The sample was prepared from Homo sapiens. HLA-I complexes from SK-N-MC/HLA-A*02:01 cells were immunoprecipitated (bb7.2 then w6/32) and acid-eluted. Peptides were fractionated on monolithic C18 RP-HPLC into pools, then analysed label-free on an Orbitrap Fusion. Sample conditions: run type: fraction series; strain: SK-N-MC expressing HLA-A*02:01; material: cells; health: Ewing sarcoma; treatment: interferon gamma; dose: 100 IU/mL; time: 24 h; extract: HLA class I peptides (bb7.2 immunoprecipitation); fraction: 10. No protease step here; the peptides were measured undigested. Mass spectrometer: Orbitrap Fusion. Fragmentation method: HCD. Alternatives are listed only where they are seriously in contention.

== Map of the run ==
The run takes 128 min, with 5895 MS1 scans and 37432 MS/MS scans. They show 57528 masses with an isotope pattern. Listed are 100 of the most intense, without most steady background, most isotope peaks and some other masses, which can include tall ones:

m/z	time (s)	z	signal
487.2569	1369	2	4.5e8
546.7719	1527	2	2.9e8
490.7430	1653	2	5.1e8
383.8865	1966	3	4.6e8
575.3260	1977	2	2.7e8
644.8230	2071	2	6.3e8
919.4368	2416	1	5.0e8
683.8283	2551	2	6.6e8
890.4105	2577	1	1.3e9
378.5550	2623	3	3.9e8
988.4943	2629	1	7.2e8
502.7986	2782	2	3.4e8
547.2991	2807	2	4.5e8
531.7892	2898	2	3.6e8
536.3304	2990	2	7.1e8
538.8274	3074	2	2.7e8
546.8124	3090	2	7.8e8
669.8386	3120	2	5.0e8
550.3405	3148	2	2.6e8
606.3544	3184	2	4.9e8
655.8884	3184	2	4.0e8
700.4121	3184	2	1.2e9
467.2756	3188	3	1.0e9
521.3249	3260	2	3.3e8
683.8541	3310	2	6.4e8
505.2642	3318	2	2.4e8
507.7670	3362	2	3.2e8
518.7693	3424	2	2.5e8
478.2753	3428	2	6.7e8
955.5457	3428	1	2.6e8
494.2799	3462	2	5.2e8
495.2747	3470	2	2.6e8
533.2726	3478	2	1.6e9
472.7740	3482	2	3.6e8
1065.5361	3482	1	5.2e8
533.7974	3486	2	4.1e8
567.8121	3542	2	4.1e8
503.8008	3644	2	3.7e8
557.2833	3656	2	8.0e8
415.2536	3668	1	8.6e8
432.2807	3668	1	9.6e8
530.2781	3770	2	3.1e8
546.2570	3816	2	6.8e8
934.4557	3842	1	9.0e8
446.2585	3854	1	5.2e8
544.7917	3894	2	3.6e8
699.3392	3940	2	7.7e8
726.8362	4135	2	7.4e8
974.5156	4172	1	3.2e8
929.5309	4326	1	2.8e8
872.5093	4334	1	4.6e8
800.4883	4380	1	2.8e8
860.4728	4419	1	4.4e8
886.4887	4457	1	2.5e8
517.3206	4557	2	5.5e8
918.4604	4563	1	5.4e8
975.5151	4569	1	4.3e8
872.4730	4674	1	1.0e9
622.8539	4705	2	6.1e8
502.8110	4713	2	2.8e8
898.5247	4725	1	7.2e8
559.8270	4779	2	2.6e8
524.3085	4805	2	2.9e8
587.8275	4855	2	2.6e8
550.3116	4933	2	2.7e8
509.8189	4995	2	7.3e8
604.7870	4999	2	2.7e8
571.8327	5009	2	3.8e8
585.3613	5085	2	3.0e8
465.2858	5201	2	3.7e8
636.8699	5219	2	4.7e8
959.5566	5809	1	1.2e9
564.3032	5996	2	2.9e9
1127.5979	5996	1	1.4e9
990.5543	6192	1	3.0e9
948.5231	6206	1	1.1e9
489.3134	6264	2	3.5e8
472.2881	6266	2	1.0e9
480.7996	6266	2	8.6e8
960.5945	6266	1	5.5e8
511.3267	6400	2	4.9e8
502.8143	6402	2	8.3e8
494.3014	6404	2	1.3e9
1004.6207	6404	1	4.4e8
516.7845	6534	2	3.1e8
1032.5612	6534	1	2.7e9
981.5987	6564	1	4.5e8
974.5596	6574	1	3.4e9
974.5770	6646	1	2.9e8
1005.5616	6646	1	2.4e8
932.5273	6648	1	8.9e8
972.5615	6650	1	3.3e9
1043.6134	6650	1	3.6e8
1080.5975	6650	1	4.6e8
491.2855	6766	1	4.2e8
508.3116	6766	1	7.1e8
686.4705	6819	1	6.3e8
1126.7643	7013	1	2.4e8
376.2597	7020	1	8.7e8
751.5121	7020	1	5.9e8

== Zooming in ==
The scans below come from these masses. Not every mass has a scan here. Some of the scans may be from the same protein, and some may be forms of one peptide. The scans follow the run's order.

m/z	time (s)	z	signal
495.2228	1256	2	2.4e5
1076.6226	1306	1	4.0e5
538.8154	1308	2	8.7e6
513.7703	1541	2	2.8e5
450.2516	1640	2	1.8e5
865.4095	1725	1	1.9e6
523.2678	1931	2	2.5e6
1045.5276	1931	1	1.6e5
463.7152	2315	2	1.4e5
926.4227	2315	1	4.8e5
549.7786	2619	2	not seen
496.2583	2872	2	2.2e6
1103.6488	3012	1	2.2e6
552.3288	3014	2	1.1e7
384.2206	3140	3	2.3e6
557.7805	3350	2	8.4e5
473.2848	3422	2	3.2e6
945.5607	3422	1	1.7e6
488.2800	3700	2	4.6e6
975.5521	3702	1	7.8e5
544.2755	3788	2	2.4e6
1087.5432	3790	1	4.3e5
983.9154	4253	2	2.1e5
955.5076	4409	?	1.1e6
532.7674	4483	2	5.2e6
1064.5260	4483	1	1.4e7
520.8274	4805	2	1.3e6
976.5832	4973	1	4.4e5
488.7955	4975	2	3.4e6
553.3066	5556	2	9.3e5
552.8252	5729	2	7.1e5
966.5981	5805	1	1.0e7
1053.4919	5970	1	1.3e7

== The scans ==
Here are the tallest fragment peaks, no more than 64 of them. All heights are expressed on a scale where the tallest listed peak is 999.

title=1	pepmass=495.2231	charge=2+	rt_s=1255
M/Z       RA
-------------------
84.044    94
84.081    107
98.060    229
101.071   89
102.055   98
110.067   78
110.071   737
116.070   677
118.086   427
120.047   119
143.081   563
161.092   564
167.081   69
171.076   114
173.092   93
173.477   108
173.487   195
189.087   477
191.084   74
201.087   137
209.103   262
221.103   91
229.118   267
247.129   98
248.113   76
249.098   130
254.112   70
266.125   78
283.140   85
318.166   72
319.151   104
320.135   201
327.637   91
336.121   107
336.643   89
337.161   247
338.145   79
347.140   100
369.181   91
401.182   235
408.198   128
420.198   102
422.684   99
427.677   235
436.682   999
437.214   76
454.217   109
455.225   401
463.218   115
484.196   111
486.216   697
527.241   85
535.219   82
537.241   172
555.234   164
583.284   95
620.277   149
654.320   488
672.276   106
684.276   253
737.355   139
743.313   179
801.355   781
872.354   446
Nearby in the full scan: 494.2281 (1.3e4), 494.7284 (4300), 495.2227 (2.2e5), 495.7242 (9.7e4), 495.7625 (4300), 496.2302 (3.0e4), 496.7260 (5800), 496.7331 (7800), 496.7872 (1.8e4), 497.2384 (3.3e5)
Explained peaks: 118.09 is y1 +V; 247.13 is y2 +E; 318.17 is y3 +A; 455.23 is y4 +H; 583.28 is y5 +Q; 654.32 is y6 +A; 801.36 is y7 +M[Oxidation]; 401.18 is y7^2; 189.09 is b2 +ST; 336.12 is b3 +M[Oxidation]; 535.22 is b5 +AQ; 672.28 is b6 +H; 336.64 is b6^2; 743.31 is b7 +A; 872.35 is b8 +E; 436.68 is b8^2; 229.12 is y2-H2O; 437.21 is y4-H2O; 283.14 is y5-H2O^2; 319.15 is y6-NH3^2; 737.36 is y7-CH4SO; 369.18 is y7-CH4SO^2; 171.08 is b2-H2O; 327.64 is b6-H2O^2; 427.68 is b8-H2O^2; 161.09 is a2; 463.22 is prec-CH4SO^2; 486.22 is prec-H2O^2; 173.09 is int(AE-CO); 201.09 is int(AE); 209.10 is int(HA); 266.13 is int(QH); 320.14 is int(HAE-H2O); 337.16 is int(AQH); 338.15 is int(HAE); 347.14 is int(M[Oxidation]AQ); 408.20 is int(AQHA); 484.20 is int(M[Oxidation]AQH); 84.04 is immonium E-H2O; 101.07 is immonium Q; 102.06 is immonium E; 110.07 is immonium H
Proposed peptide: STM[Oxidation]AQHAEV
Reliability: near certain, 99%
Also possible: none found

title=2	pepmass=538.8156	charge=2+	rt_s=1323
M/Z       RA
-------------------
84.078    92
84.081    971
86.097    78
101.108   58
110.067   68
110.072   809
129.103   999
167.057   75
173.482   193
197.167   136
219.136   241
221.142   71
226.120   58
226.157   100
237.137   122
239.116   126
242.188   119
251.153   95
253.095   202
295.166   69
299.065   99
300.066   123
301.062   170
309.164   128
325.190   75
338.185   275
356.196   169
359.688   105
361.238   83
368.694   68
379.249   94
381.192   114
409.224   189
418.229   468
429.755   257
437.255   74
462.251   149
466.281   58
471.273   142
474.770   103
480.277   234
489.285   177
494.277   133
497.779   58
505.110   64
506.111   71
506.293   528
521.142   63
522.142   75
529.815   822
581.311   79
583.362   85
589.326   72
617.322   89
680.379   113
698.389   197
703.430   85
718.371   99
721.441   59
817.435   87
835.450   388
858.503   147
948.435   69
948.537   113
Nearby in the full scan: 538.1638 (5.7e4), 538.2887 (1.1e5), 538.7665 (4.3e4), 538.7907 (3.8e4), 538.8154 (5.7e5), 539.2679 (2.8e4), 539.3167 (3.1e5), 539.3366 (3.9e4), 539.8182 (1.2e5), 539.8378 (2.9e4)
Explained peaks: 219.14 is y2 +TV; 356.20 is y3 +H; 583.36 is y5 +KV; 698.39 is y6 +D; 835.45 is y7 +H; 418.23 is y7^2; 948.54 is y8 +L; 474.77 is y8^2; 242.19 is b2 +KL; 379.25 is b3 +H; 494.28 is b4 +D; 721.44 is b6 +KV; 858.50 is b7 +H; 429.76 is b7^2; 480.28 is b8^2 +T; 338.19 is y3-H2O; 437.26 is y4-H2O; 680.38 is y6-H2O; 817.44 is y7-H2O; 409.22 is y7-H2O^2; 361.24 is b3-H2O; 703.43 is b6-H2O; 471.27 is b8-H2O^2; 101.11 is a1; 466.28 is a4; 529.82 is prec-H2O^2; 237.14 is int(VH); 239.12 is int(HT); 251.15 is int(LH); 253.10 is int(HD); 381.19 is int(HDK); 84.08 is immonium K-NH3; 86.10 is immonium L/I; 110.07 is immonium H
Proposed peptide: KLHDKVHTV
Reliability: near certain, 99%
Also possible: none found

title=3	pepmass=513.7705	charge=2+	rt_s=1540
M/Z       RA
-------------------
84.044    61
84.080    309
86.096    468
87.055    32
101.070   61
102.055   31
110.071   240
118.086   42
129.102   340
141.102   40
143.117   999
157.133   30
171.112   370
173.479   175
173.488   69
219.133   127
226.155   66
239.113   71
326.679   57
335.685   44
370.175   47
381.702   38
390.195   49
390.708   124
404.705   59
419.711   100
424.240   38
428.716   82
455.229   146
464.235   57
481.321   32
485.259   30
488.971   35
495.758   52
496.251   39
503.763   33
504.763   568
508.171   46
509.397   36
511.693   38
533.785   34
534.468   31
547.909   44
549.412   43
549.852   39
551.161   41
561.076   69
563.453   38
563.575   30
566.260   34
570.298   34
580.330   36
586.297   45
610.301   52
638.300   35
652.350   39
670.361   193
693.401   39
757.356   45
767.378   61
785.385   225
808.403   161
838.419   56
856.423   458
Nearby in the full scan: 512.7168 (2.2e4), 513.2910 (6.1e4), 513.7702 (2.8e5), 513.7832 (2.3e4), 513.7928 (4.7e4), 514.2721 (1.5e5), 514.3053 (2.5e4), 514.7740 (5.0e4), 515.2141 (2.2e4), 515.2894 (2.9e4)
Explained peaks: 118.09 is y1 +V; 219.13 is y2 +T; 670.36 is y6; 335.69 is y6^2; 785.39 is y7 +D; 856.42 is y8 +A; 428.72 is y8^2; 485.26 is y9^2 +L; 171.11 is b2 +GL; 570.30 is b6; 808.40 is b8 +TH; 404.71 is b8^2; 455.23 is b9^2 +T; 652.35 is y6-H2O; 326.68 is y6-H2O^2; 767.38 is y7-H2O; 838.42 is y8-H2O; 419.71 is y8-H2O^2; 143.12 is a2; 504.76 is prec-H2O^2; 239.11 is int(TH); 86.10 is immonium L/I; 110.07 is immonium H
Proposed peptide: GLADGRTHTV
Reliability: near certain, 99%
Also possible: none found

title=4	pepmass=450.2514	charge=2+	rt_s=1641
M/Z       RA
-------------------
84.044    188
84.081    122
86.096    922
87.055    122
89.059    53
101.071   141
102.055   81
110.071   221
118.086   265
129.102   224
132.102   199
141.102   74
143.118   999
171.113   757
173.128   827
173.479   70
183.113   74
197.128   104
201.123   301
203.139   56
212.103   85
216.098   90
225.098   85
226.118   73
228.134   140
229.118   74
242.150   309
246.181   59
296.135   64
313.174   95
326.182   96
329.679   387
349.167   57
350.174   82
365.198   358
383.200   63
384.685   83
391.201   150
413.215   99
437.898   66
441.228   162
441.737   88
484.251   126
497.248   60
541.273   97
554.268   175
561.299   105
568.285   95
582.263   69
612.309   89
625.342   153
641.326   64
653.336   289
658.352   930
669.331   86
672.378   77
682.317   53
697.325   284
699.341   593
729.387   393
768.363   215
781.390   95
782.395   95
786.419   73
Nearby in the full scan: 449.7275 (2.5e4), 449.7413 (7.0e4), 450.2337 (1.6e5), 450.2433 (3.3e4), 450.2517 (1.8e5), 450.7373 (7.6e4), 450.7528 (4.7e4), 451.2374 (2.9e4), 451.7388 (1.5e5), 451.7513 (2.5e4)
Explained peaks: 118.09 is y1 +V; 246.18 is y2 +K; 561.30 is y5 +NSN; 658.35 is y6 +P; 329.68 is y6^2; 729.39 is y7 +A; 365.20 is y7^2; 171.11 is b2 +GL; 242.15 is b3 +A; 641.33 is y6-NH3; 383.20 is b8-NH3^2; 143.12 is a2; 441.74 is prec-NH3^2; 212.10 is int(PN); 541.27 is int(PNSNK); 84.08 is immonium K-NH3; 86.10 is immonium L/I; 87.06 is immonium N
Proposed peptide: GLAPNSNKV
Reliability: very likely, 90%
Also possible: none found
Likely co-fragmented peptide: SLSQASHAV/2 at m/z 450.23, with 201.12 is b2; 326.18 is y3; 413.22 is y4; 484.25 is y5; 612.31 is y6; 699.34 is y7

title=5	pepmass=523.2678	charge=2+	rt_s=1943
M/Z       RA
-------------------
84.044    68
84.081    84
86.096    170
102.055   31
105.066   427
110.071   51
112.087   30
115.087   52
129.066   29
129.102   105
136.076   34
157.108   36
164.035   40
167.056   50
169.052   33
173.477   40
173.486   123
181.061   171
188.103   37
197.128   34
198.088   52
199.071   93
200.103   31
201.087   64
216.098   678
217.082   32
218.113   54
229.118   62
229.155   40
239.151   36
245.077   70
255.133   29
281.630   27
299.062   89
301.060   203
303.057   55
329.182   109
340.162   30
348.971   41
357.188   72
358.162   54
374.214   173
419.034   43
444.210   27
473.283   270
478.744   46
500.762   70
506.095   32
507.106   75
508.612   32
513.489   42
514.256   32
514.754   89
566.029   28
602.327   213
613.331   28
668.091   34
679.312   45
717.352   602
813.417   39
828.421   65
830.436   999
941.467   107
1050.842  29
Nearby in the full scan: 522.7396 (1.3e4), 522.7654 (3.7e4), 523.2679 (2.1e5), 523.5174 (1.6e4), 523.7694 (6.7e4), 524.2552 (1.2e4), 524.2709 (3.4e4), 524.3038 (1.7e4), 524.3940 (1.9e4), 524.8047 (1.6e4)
Explained peaks: 218.11 is y2 +QA; 374.21 is y3 +R; 473.28 is y4 +V; 602.33 is y5 +E; 717.35 is y6 +D; 830.44 is y7 +L; 216.10 is b2 +SQ; 329.18 is b3 +L; 444.21 is b4 +D; 828.42 is b7 +EVR; 478.74 is b8^2 +Q; 200.10 is y2-H2O; 201.09 is y2-NH3; 357.19 is y3-NH3; 813.42 is y7-NH3; 941.47 is y8-NH3; 198.09 is b2-H2O; 199.07 is b2-NH3; 188.10 is a2; 514.75 is prec-NH3^2; 217.08 is int(DE-CO); 229.12 is int(LD); 245.08 is int(DE); 358.16 is int(LDE); 84.04 is immonium E-H2O; 86.10 is immonium L/I; 102.06 is immonium E; 112.09 is immonium R-NH3
Proposed peptide: SQLDEVRQA
Reliability: near certain, 99%
Also possible: none found

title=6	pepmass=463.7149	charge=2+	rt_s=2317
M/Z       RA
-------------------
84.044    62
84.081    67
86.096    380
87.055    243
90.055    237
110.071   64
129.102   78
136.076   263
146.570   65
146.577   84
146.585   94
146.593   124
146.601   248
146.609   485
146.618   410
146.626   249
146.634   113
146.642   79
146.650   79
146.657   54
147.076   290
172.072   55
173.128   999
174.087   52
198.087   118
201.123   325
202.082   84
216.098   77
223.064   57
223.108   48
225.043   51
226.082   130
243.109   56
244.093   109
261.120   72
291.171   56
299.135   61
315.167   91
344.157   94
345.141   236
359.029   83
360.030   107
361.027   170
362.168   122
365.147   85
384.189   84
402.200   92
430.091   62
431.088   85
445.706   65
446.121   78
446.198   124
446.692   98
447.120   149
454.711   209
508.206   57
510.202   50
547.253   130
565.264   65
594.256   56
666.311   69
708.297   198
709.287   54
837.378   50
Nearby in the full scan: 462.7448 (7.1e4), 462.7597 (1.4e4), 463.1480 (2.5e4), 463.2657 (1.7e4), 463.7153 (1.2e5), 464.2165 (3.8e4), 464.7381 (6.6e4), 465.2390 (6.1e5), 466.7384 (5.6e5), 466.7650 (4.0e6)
Explained peaks: 90.06 is y1 +A; 147.08 is y2 +G; 261.12 is y3 +N; 362.17 is y4 +T; 201.12 is b2 +SL; 315.17 is b3 +N; 402.20 is b4 +S; 565.26 is b5 +Y; 666.31 is b6 +T; 837.38 is b8 +NG; 243.11 is y3-H2O; 244.09 is y3-NH3; 344.16 is y4-H2O; 345.14 is y4-NH3; 508.21 is y5-NH3; 594.26 is y6-H2O; 708.30 is y7-H2O; 709.29 is y7-NH3; 384.19 is b4-H2O; 547.25 is b5-H2O; 173.13 is a2; 454.71 is prec-H2O^2; 172.07 is int(NG); 174.09 is int(NS-CO); 198.09 is int(TN-H2O); 202.08 is int(NS); 216.10 is int(TN); 365.15 is int(NSY); 86.10 is immonium L/I; 87.06 is immonium N; 136.08 is immonium Y
Proposed peptide: SLNSYTNGA
Reliability: near certain, 99%
Also possible: none found

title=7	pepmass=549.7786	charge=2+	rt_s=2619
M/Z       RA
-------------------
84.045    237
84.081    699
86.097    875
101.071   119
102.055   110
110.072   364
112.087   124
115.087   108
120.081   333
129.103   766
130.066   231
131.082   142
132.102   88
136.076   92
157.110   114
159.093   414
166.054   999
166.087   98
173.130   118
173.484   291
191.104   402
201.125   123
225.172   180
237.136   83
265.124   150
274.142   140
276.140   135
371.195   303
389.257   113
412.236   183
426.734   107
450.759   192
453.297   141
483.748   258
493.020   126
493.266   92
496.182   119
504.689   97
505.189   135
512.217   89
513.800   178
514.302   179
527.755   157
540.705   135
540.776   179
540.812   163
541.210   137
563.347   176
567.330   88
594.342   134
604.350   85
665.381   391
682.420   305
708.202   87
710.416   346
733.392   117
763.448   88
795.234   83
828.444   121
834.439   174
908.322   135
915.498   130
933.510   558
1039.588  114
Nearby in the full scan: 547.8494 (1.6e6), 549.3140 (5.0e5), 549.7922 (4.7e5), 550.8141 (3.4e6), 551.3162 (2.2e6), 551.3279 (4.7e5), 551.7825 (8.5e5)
Explained peaks: 166.05 is y1 +M[Oxidation]; 265.12 is y2 +V; 389.26 is b3 +KLF; 604.35 is b5 +SQ; 733.39 is b6 +E; 834.44 is b7 +T; 933.51 is b8 +V; 201.13 is y2-CH4SO; 915.50 is b8-H2O; 540.78 is prec-H2O^2; 84.05 is immonium E-H2O; 84.08 is immonium K-NH3; 86.10 is immonium L/I; 101.07 is immonium Q; 102.06 is immonium E; 120.08 is immonium F
Proposed peptide: KLFSQETVM[Oxidation]
Reliability: near certain, 99%
Also possible: none found

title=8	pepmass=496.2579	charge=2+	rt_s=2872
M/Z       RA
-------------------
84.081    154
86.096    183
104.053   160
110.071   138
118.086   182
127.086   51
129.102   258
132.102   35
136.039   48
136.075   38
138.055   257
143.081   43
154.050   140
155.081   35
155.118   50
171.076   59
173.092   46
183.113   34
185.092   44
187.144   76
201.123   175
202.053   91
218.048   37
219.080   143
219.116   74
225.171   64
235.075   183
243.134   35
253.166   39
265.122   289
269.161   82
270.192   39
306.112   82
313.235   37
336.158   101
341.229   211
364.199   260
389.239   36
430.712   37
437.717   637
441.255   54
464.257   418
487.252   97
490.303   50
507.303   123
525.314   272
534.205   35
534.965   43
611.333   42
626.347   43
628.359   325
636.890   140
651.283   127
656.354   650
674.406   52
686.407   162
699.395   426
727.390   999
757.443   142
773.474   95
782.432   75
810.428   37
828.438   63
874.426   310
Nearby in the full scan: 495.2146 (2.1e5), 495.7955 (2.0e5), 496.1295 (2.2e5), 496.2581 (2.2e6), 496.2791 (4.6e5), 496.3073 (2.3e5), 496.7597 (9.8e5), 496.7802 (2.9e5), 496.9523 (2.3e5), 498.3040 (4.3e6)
Explained peaks: 118.09 is y1 +V; 265.12 is y2 +M[Oxidation]; 336.16 is y3 +A; 651.28 is y6 +PSM; 270.19 is b2 +RL; 341.23 is b3 +A; 525.31 is b5 +PS; 656.35 is b6 +M; 727.39 is b7 +A; 364.20 is b7^2; 874.43 is b8 +M[Oxidation]; 437.72 is b8^2; 201.12 is y2-CH4SO; 253.17 is b2-NH3; 507.30 is b5-H2O; 810.43 is b8-CH4SO; 313.24 is a3; 628.36 is a6; 699.40 is a7; 464.26 is prec-CH4SO^2; 487.25 is prec-H2O^2; 185.09 is int(PS); 219.08 is int(SM); 534.21 is int(PSMAM[Oxidation]); 86.10 is immonium L/I; 104.05 is immonium M
Proposed peptide: RLAPSMAM[Oxidation]V
Reliability: near certain, 99%
Also possible: none found
Likely co-fragmented peptide: SM[Oxidation]APSLKEL/2 at m/z 496.26, with 132.10 is y1; 235.08 is b2; 306.11 is b3; 389.24 is y3; 686.41 is y6; 757.44 is y7

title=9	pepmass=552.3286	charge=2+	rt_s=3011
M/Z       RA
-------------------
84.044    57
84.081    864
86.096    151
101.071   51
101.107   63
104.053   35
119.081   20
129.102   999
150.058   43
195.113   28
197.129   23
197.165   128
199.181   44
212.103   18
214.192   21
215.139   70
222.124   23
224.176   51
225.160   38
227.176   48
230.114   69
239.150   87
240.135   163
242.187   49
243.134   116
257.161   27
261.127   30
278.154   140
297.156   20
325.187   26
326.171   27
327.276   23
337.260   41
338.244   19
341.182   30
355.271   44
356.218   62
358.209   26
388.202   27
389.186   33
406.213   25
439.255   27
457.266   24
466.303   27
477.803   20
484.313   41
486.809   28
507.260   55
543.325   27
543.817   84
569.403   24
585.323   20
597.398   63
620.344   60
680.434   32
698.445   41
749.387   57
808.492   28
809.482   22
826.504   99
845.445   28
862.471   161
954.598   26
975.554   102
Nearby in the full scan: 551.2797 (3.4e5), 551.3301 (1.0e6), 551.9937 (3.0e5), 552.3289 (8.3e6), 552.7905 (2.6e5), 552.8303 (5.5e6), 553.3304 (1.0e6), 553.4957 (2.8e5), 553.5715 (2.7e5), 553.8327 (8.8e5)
Explained peaks: 150.06 is y1 +M; 278.15 is y2 +K; 406.21 is y3 +Q; 507.26 is y4 +T; 620.34 is y5 +L; 749.39 is y6 +E; 862.47 is y7 +L; 975.55 is y8 +L; 242.19 is b2 +KL; 355.27 is b3 +L; 484.31 is b4 +E; 597.40 is b5 +L; 698.45 is b6 +T; 826.50 is b7 +Q; 954.60 is b8 +K; 477.80 is b8^2; 261.13 is y2-NH3; 388.20 is y3-H2O; 389.19 is y3-NH3; 845.45 is y7-NH3; 224.18 is b2-H2O; 225.16 is b2-NH3; 337.26 is b3-H2O; 338.24 is b3-NH3; 466.30 is b4-H2O; 680.43 is b6-H2O; 808.49 is b7-H2O; 809.48 is b7-NH3; 101.11 is a1; 214.19 is a2; 327.28 is a3; 569.40 is a5; 543.33 is prec-H2O^2; 543.82 is prec-NH3^2; 356.22 is int(LLE); 358.21 is int(TQK); 457.27 is int(LELT); 84.04 is immonium E-H2O; 84.08 is immonium K-NH3; 86.10 is immonium L/I; 101.07 is immonium Q; 104.05 is immonium M
Proposed peptide: KLLELTQKM
Reliability: near certain, 99%
Also possible: none found

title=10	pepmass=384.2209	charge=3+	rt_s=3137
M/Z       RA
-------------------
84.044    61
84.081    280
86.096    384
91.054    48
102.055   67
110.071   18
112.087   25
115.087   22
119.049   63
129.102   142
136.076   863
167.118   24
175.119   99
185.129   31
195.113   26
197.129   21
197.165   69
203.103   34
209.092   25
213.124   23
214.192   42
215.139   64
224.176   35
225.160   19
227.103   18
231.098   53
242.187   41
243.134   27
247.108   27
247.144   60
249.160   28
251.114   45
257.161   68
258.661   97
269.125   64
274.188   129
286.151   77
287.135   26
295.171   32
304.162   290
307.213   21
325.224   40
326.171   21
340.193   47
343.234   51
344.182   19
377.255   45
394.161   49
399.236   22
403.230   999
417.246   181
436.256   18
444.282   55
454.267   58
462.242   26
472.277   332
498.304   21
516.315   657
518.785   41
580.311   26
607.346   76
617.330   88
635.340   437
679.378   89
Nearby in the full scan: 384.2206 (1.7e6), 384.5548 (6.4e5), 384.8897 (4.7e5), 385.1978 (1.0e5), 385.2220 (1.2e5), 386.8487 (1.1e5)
Explained peaks: 274.19 is y2 +RV; 403.23 is y3 +E; 516.32 is y4 +L; 258.66 is y4^2; 679.38 is y5 +Y; 340.19 is y5^2; 242.19 is b2 +KI; 343.23 is b3 +T; 472.28 is b4 +E; 635.34 is b5 +Y; 257.16 is y2-NH3; 498.30 is y4-H2O; 224.18 is b2-H2O; 225.16 is b2-NH3; 325.22 is b3-H2O; 454.27 is b4-H2O; 617.33 is b5-H2O; 214.19 is a2; 444.28 is a4; 607.35 is a5; 197.13 is int(IT-H2O); 203.10 is int(TE-CO); 215.14 is int(IT); 231.10 is int(TE); 243.13 is int(LE); 286.15 is int(ER); 326.17 is int(ITE-H2O); 344.18 is int(ITE); 394.16 is int(TEY); 399.24 is int(LER); 84.04 is immonium E-H2O; 84.08 is immonium K-NH3; 86.10 is immonium L/I; 102.06 is immonium E; 112.09 is immonium R-NH3; 136.08 is immonium Y
Proposed peptide: KITEYLERV
Reliability: near certain, 99%
Also possible: none found

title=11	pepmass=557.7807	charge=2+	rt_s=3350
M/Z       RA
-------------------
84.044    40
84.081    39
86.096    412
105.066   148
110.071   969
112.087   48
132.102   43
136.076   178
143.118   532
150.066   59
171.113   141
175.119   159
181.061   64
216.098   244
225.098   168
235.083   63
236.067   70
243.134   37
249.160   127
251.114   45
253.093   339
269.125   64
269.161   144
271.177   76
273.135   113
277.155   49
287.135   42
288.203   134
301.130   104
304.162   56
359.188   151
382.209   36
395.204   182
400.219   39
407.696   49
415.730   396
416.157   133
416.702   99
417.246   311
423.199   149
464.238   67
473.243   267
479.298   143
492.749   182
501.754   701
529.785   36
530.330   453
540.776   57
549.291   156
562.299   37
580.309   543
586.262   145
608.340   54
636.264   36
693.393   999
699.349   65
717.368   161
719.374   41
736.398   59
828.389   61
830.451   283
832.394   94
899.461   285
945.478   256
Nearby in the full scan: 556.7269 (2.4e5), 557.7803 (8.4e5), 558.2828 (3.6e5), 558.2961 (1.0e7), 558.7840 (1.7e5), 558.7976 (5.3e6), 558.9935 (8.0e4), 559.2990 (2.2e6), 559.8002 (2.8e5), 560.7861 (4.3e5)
Explained peaks: 132.10 is y1 +L; 269.16 is y2 +H; 479.30 is y4 +PL; 608.34 is y5 +E; 736.40 is y6 +Q; 899.46 is y7 +Y; 216.10 is b2 +SQ; 636.26 is b5 +YQE; 719.37 is y6-NH3; 828.39 is b7-H2O; 84.04 is immonium E-H2O; 86.10 is immonium L/I; 110.07 is immonium H; 136.08 is immonium Y
Proposed peptide: SQYQEPLHL
Reliability: near certain, 99%
Also possible: none found
Likely co-fragmented peptide: GLDHYIERI/2 at m/z 558.30, with 171.11 is b2; 288.20 is y2; 417.25 is y3; 423.20 is b4; 530.33 is y4; 586.26 is b5; 693.39 is y5; 699.35 is b6; 830.45 is y6; 945.48 is y7

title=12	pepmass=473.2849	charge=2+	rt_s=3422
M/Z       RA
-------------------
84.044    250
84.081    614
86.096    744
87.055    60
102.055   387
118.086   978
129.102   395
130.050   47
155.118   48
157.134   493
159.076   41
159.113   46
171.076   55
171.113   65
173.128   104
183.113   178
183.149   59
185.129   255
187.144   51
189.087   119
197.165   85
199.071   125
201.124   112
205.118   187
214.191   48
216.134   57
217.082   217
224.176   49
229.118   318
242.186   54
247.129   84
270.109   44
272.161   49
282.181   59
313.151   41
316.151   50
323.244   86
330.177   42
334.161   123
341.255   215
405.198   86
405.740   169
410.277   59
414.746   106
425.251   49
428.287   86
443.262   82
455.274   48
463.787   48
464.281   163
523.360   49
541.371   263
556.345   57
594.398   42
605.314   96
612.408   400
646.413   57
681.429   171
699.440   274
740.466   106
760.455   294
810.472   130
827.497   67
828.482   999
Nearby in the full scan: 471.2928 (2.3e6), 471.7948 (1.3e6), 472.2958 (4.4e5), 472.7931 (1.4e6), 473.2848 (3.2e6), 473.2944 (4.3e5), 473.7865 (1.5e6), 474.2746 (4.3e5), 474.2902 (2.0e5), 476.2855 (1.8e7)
Explained peaks: 118.09 is y1 +V; 247.13 is y2 +E; 334.16 is y3 +S; 405.20 is y4 +A; 605.31 is y6 +SL; 242.19 is b2 +KL; 341.26 is b3 +V; 428.29 is b4 +S; 541.37 is b5 +L; 612.41 is b6 +A; 699.44 is b7 +S; 828.48 is b8 +E; 414.75 is b8^2; 229.12 is y2-H2O; 316.15 is y3-H2O; 224.18 is b2-H2O; 323.24 is b3-H2O; 410.28 is b4-H2O; 523.36 is b5-H2O; 594.40 is b6-H2O; 681.43 is b7-H2O; 810.47 is b8-H2O; 405.74 is b8-H2O^2; 214.19 is a2; 464.28 is prec-H2O^2; 159.08 is int(AS); 173.13 is int(SL-CO); 183.11 is int(SL-H2O); 189.09 is int(SE-CO); 199.07 is int(SE-H2O); 201.12 is int(SL); 217.08 is int(SE); 272.16 is int(SLA); 84.04 is immonium E-H2O; 84.08 is immonium K-NH3; 86.10 is immonium L/I; 102.06 is immonium E
Proposed peptide: KLVSLASEV
Reliability: near certain, 99%
Also possible: none found
Likely co-fragmented peptide: ALNSKILSV/2 at m/z 472.79, with 185.13 is b2; 205.12 is y2; 646.41 is y6; 740.47 is b7; 760.46 is y7; 827.50 is b8

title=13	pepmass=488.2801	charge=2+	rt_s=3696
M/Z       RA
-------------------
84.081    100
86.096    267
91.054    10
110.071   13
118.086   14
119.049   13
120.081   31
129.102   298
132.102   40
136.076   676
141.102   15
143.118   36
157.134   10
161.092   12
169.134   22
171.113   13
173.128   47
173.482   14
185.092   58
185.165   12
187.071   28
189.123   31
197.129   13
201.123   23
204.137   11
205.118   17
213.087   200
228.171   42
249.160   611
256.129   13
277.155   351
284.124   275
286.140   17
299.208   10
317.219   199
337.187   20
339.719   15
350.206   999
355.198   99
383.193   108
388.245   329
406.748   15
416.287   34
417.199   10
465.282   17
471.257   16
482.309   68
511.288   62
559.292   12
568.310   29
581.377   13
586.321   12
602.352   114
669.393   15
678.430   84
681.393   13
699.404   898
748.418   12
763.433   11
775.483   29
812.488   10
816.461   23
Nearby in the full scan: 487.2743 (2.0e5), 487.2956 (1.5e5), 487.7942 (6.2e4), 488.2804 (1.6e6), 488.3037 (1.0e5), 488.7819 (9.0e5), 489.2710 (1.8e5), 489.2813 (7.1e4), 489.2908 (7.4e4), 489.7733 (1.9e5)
Explained peaks: 132.10 is y1 +L; 189.12 is y2 +G; 317.22 is y3 +K; 416.29 is y4 +V; 602.35 is y6 +DA; 699.40 is y7 +P; 350.21 is y7^2; 812.49 is y8 +L; 406.75 is y8^2; 277.16 is b2 +YL; 171.11 is y2-H2O; 299.21 is y3-H2O; 681.39 is y7-H2O; 249.16 is a2; 185.09 is int(PD-CO); 187.07 is int(DA); 213.09 is int(PD); 228.17 is int(VK); 284.12 is int(PDA); 286.14 is int(DAV); 383.19 is int(PDAV); 511.29 is int(PDAVK); 568.31 is int(PDAVKG); 84.08 is immonium K-NH3; 86.10 is immonium L/I; 136.08 is immonium Y
Proposed peptide: YLPDAVKGL
Reliability: near certain, 99%
Also possible: none found

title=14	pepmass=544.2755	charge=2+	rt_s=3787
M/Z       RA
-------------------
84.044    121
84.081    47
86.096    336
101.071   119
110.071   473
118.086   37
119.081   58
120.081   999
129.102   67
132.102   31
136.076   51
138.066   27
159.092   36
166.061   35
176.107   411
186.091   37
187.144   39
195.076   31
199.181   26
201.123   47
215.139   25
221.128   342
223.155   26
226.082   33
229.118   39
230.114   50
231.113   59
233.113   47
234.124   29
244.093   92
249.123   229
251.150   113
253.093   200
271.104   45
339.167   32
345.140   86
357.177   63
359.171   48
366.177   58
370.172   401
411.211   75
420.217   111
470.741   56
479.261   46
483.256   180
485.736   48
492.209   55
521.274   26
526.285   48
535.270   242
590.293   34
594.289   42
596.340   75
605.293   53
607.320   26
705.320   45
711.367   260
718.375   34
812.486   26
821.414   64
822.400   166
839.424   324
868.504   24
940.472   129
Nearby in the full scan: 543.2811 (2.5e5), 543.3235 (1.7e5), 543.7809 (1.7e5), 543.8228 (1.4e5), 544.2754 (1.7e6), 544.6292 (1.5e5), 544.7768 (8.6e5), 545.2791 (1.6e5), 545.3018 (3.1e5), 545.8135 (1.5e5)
Explained peaks: 118.09 is y1 +V; 233.11 is y2 +D; 370.17 is y3 +H; 483.26 is y4 +I; 596.34 is y5 +I; 711.37 is y6 +D; 839.42 is y7 +Q; 420.22 is y7^2; 940.47 is y8 +T; 470.74 is y8^2; 249.12 is b2 +FT; 492.21 is b4 +QD; 605.29 is b5 +I; 718.38 is b6 +I; 485.74 is b8^2 +HD; 821.41 is y7-H2O; 822.40 is y7-NH3; 411.21 is y7-H2O^2; 231.11 is b2-H2O; 359.17 is b3-H2O; 221.13 is a2; 535.27 is prec-H2O^2; 201.12 is int(DI-CO); 223.16 is int(IH-CO); 229.12 is int(DI); 230.11 is int(TQ); 244.09 is int(QD); 251.15 is int(IH); 253.09 is int(HD); 345.14 is int(TQD); 357.18 is int(QDI); 366.18 is int(IHD); 479.26 is int(DIIH); 84.04 is immonium Q-NH3; 86.10 is immonium L/I; 101.07 is immonium Q; 110.07 is immonium H; 120.08 is immonium F
Proposed peptide: FTQDIIHDV
Reliability: near certain, 99%
Also possible: none found

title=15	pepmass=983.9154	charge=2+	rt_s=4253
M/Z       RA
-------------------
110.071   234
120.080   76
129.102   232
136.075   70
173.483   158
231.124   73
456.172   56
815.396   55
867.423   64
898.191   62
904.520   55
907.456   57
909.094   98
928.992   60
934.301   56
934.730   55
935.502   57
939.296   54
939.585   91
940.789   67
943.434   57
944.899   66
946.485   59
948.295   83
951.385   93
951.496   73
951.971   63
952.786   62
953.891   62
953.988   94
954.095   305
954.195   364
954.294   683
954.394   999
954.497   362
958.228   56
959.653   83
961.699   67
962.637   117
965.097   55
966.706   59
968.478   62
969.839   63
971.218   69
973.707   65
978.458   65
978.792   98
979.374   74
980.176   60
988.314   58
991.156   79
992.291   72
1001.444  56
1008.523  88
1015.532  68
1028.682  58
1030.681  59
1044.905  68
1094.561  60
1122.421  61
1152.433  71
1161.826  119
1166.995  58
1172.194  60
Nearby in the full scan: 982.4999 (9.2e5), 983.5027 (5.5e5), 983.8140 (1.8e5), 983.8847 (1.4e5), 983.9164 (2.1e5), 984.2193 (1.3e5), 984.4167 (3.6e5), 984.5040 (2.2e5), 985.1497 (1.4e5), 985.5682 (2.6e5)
Explained peaks: no ion series assigned
Proposed peptide: no confident match

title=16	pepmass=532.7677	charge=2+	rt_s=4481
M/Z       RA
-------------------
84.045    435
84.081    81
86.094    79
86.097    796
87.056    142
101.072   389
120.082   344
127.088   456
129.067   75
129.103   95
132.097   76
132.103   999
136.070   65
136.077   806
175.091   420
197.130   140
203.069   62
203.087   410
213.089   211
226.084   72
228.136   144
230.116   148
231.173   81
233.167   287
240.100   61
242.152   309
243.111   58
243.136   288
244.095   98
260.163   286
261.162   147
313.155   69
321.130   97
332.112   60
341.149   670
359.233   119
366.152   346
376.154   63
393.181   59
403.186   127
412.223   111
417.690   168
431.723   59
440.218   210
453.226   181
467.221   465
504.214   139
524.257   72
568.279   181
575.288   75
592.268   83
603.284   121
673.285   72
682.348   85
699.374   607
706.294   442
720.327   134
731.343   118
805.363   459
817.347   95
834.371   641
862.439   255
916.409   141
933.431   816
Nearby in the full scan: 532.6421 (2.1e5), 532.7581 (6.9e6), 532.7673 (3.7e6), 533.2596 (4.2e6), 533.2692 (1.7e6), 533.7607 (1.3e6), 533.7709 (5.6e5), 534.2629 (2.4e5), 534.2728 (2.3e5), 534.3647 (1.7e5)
Explained peaks: 132.10 is y1 +L; 231.17 is y2 +V; 261.16 is b2 +FL; 592.27 is b5 +SDE; 720.33 is b6 +Q; 834.37 is b7 +N; 817.35 is b7-NH3; 916.41 is b8-NH3; 233.17 is a2; 524.26 is prec-NH3^2; 332.11 is int(SDE); 84.05 is immonium E-H2O; 86.10 is immonium L/I; 87.06 is immonium N; 101.07 is immonium Q; 120.08 is immonium F
Proposed peptide: FLSDEQNVL
Reliability: near certain, 99%
Also possible: none found
Likely co-fragmented peptide: AMYPDQVQL/2 at m/z 532.76, with 203.09 is b2; 260.16 is y2; 359.23 is y3; 366.15 is b3; 699.37 is y6; 706.29 is b6; 805.36 is b7; 862.44 is y7

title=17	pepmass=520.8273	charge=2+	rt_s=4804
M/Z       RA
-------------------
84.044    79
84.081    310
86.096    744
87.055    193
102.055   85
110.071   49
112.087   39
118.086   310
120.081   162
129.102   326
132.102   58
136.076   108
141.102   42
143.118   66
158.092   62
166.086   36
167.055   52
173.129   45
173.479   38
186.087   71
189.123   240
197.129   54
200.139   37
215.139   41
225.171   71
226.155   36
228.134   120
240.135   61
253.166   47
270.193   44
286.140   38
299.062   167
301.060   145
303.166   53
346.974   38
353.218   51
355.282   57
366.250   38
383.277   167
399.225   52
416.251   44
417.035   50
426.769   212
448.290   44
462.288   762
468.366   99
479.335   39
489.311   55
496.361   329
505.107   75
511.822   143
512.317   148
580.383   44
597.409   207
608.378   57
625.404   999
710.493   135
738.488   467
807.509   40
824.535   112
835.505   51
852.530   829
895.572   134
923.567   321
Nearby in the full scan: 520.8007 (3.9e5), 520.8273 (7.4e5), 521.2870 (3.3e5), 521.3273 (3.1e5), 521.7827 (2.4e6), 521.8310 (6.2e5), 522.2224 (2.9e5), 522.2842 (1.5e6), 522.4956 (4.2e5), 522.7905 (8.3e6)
Explained peaks: 118.09 is y1 +V; 189.12 is y2 +A; 303.17 is y3 +N; 416.25 is y4 +L; 270.19 is b2 +RL; 383.28 is b3 +L; 496.36 is b4 +L; 625.40 is b5 +E; 738.49 is b6 +L; 852.53 is b7 +N; 426.77 is b7^2; 923.57 is b8 +A; 462.29 is b8^2; 286.14 is y3-NH3; 399.23 is y4-NH3; 253.17 is b2-NH3; 366.25 is b3-NH3; 479.34 is b4-NH3; 608.38 is b5-NH3; 835.51 is b7-NH3; 355.28 is a3; 468.37 is a4; 597.41 is a5; 710.49 is a6; 824.54 is a7; 895.57 is a8; 511.82 is prec-H2O^2; 512.32 is prec-NH3^2; 158.09 is int(NA-CO); 186.09 is int(NA); 200.14 is int(LN-CO); 228.13 is int(LN); 84.04 is immonium E-H2O; 86.10 is immonium L/I; 87.06 is immonium N; 102.06 is immonium E; 112.09 is immonium R-NH3
Proposed peptide: RLLLELNAV
Reliability: near certain, 99%
Also possible: none found

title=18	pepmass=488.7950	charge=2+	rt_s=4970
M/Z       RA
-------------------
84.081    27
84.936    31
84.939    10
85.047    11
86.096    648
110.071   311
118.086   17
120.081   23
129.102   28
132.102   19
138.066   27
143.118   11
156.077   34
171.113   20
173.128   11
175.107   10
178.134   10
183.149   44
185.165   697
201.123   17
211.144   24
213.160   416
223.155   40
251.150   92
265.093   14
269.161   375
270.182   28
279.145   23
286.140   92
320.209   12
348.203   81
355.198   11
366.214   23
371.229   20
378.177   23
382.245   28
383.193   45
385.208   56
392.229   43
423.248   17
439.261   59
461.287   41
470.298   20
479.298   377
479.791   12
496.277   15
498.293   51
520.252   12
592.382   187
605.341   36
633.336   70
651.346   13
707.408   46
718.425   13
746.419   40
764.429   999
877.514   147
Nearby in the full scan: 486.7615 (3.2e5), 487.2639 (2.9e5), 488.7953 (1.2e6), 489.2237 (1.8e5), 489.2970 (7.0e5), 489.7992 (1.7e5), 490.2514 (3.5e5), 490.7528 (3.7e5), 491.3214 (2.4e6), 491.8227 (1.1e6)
Explained peaks: 132.10 is y1 +L; 269.16 is y2 +H; 382.25 is y3 +L; 479.30 is y4 +P; 592.38 is y5 +I; 707.41 is y6 +D; 764.43 is y7 +G; 877.51 is y8 +L; 439.26 is y8^2; 213.16 is b2 +VL; 270.18 is b3 +G; 385.21 is b4 +D; 498.29 is b5 +I; 423.25 is b8^2 +PLH; 251.15 is y2-H2O; 461.29 is y4-H2O; 746.42 is y7-H2O; 185.17 is a2; 470.30 is a5; 479.79 is prec-H2O^2; 143.12 is int(LG-CO); 171.11 is int(LG); 183.15 is int(IP-CO); 211.14 is int(IP); 286.14 is int(LGD); 348.20 is int(PLH); 383.19 is int(GDIP); 86.10 is immonium L/I; 110.07 is immonium H
Proposed peptide: VLGDIPLHL
Reliability: near certain, 99%
Also possible: none found

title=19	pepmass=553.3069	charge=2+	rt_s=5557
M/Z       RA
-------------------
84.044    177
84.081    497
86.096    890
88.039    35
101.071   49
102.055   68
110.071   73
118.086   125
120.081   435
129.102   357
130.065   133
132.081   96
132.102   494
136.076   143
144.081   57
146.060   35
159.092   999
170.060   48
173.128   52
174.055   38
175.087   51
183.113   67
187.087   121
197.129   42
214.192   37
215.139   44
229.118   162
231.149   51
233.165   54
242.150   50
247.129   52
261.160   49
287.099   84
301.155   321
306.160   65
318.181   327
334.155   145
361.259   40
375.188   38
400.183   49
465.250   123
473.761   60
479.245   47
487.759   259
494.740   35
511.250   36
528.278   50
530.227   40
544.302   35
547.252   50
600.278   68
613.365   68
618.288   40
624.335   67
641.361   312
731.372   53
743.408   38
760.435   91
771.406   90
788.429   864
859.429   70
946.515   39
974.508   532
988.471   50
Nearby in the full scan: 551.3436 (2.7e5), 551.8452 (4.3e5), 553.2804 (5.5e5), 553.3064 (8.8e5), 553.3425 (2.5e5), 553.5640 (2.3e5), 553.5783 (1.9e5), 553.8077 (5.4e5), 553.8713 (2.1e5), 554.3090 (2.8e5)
Explained peaks: 132.10 is y1 +I; 318.18 is y2 +W; 465.25 is y3 +F; 528.28 is b5; 641.36 is b6 +I; 788.43 is b7 +F; 974.51 is b8 +W; 487.76 is b8^2; 511.25 is b5-NH3; 624.34 is b6-NH3; 771.41 is b7-NH3; 479.25 is b8-NH3^2; 214.19 is a2; 613.37 is a6; 760.44 is a7; 946.52 is a8; 544.30 is prec-H2O^2; 229.12 is int(ID); 233.17 is int(IF-CO); 261.16 is int(IF); 287.10 is int(DNG); 306.16 is int(FW-CO); 334.16 is int(FW); 400.18 is int(IDNG); 84.08 is immonium K-NH3; 86.10 is immonium L/I; 88.04 is immonium D; 120.08 is immonium F; 159.09 is immonium W
Proposed peptide: KIDNGIFWI
Reliability: near certain, 99%
Also possible: none found

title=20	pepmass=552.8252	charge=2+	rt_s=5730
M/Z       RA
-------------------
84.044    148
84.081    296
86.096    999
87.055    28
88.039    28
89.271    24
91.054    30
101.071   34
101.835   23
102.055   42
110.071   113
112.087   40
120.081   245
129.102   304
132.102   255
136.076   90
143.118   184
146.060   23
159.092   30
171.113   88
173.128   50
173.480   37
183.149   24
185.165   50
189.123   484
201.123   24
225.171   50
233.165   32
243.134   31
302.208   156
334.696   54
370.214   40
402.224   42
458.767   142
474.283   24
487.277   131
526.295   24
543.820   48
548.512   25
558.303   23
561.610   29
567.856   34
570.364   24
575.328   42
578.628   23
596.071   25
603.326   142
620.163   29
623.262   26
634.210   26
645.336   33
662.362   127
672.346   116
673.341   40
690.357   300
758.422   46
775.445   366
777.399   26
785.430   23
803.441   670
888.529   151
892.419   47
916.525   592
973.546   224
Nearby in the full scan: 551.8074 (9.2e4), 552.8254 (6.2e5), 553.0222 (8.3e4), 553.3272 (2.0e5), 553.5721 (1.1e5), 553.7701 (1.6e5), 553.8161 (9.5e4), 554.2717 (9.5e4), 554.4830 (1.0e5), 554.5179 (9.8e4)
Explained peaks: 132.10 is y1 +L; 189.12 is y2 +G; 302.21 is y3 +L; 474.28 is b4; 603.33 is b5 +E; 690.36 is b6 +S; 803.44 is b7 +I; 402.22 is b7^2; 916.53 is b8 +L; 458.77 is b8^2; 973.55 is b9 +G; 487.28 is b9^2; 171.11 is y2-H2O; 672.35 is b6-H2O; 785.43 is b7-H2O; 575.33 is a5; 662.36 is a6; 775.45 is a7; 888.53 is a8; 543.82 is prec-H2O^2; 173.13 is int(SI-CO); 201.12 is int(SI); 84.04 is immonium E-H2O; 86.10 is immonium L/I; 102.06 is immonium E; 112.09 is immonium R-NH3; 120.08 is immonium F
Proposed peptide: RLFGESILGL
Reliability: near certain, 99%
Also possible: none found

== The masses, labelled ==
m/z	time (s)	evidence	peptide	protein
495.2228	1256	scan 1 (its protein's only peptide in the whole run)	STM[Oxidation]AQHAEV	CARM1 (rests on one peptide)
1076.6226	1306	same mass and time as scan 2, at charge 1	KLHDKVHTV	PCCA
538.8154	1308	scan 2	KLHDKVHTV	PCCA
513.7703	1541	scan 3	GLADGRTHTV	THBS3
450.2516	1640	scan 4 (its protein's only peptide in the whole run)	GLAPNSNKV	BICRAL (rests on one peptide)
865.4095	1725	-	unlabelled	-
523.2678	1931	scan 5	SQLDEVRQA	MAEA
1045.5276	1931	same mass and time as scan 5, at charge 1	SQLDEVRQA	MAEA
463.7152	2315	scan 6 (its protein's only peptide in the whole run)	SLNSYTNGA	BAG4 (rests on one peptide)
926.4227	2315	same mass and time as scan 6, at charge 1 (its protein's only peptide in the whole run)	SLNSYTNGA	BAG4 (rests on one peptide)
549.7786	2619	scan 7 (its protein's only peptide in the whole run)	KLFSQETVM[Oxidation]	APMAP (rests on one peptide)
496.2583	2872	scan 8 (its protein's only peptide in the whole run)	RLAPSMAM[Oxidation]V	KMT2D (rests on one peptide)
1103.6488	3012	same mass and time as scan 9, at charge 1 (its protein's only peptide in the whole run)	KLLELTQKM	MIA3 (rests on one peptide)
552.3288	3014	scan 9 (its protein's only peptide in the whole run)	KLLELTQKM	MIA3 (rests on one peptide)
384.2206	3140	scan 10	KITEYLERV	CAPN7
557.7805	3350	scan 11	SQYQEPLHL	PCCA
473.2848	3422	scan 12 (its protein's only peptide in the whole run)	KLVSLASEV	MBOAT7 (rests on one peptide)
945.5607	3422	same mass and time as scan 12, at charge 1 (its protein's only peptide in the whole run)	KLVSLASEV	MBOAT7 (rests on one peptide)
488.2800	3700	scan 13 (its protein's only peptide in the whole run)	YLPDAVKGL	ASB8 (rests on one peptide)
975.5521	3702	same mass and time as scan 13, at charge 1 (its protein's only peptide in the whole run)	YLPDAVKGL	ASB8 (rests on one peptide)
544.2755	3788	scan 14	FTQDIIHDV	ARMCX5
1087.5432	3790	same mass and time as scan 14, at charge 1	FTQDIIHDV	ARMCX5
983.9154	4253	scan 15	unlabelled	-
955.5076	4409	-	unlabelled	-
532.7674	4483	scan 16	FLSDEQNVL	CUX2
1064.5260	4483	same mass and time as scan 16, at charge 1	FLSDEQNVL	CUX2
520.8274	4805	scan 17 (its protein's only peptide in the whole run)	RLLLELNAV	PXN (rests on one peptide)
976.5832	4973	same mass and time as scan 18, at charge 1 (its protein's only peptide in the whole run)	VLGDIPLHL	NUBPL (rests on one peptide)
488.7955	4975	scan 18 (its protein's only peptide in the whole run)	VLGDIPLHL	NUBPL (rests on one peptide)
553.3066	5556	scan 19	KIDNGIFWI	CAPN7
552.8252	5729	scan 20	RLFGESILGL	CUX2
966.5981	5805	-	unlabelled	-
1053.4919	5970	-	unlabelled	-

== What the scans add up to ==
- Scans 2 and 11: 2 peptides of Propionyl-CoA carboxylase alpha chain, mitochondrial (PCCA, P05165). These scans cover residues 418-426 and 564-572 of its 728 residues.
- Scans 10 and 19: 2 peptides of Calpain-7 (CAPN7, Q9Y6W3). These scans cover residues 56-64 and 514-522 of its 813 residues.
- Scans 16 and 20: 2 peptides of Homeobox protein cut-like 2 (CUX2, O14529). These scans cover residues 615-623 and 1068-1077 of its 1486 residues.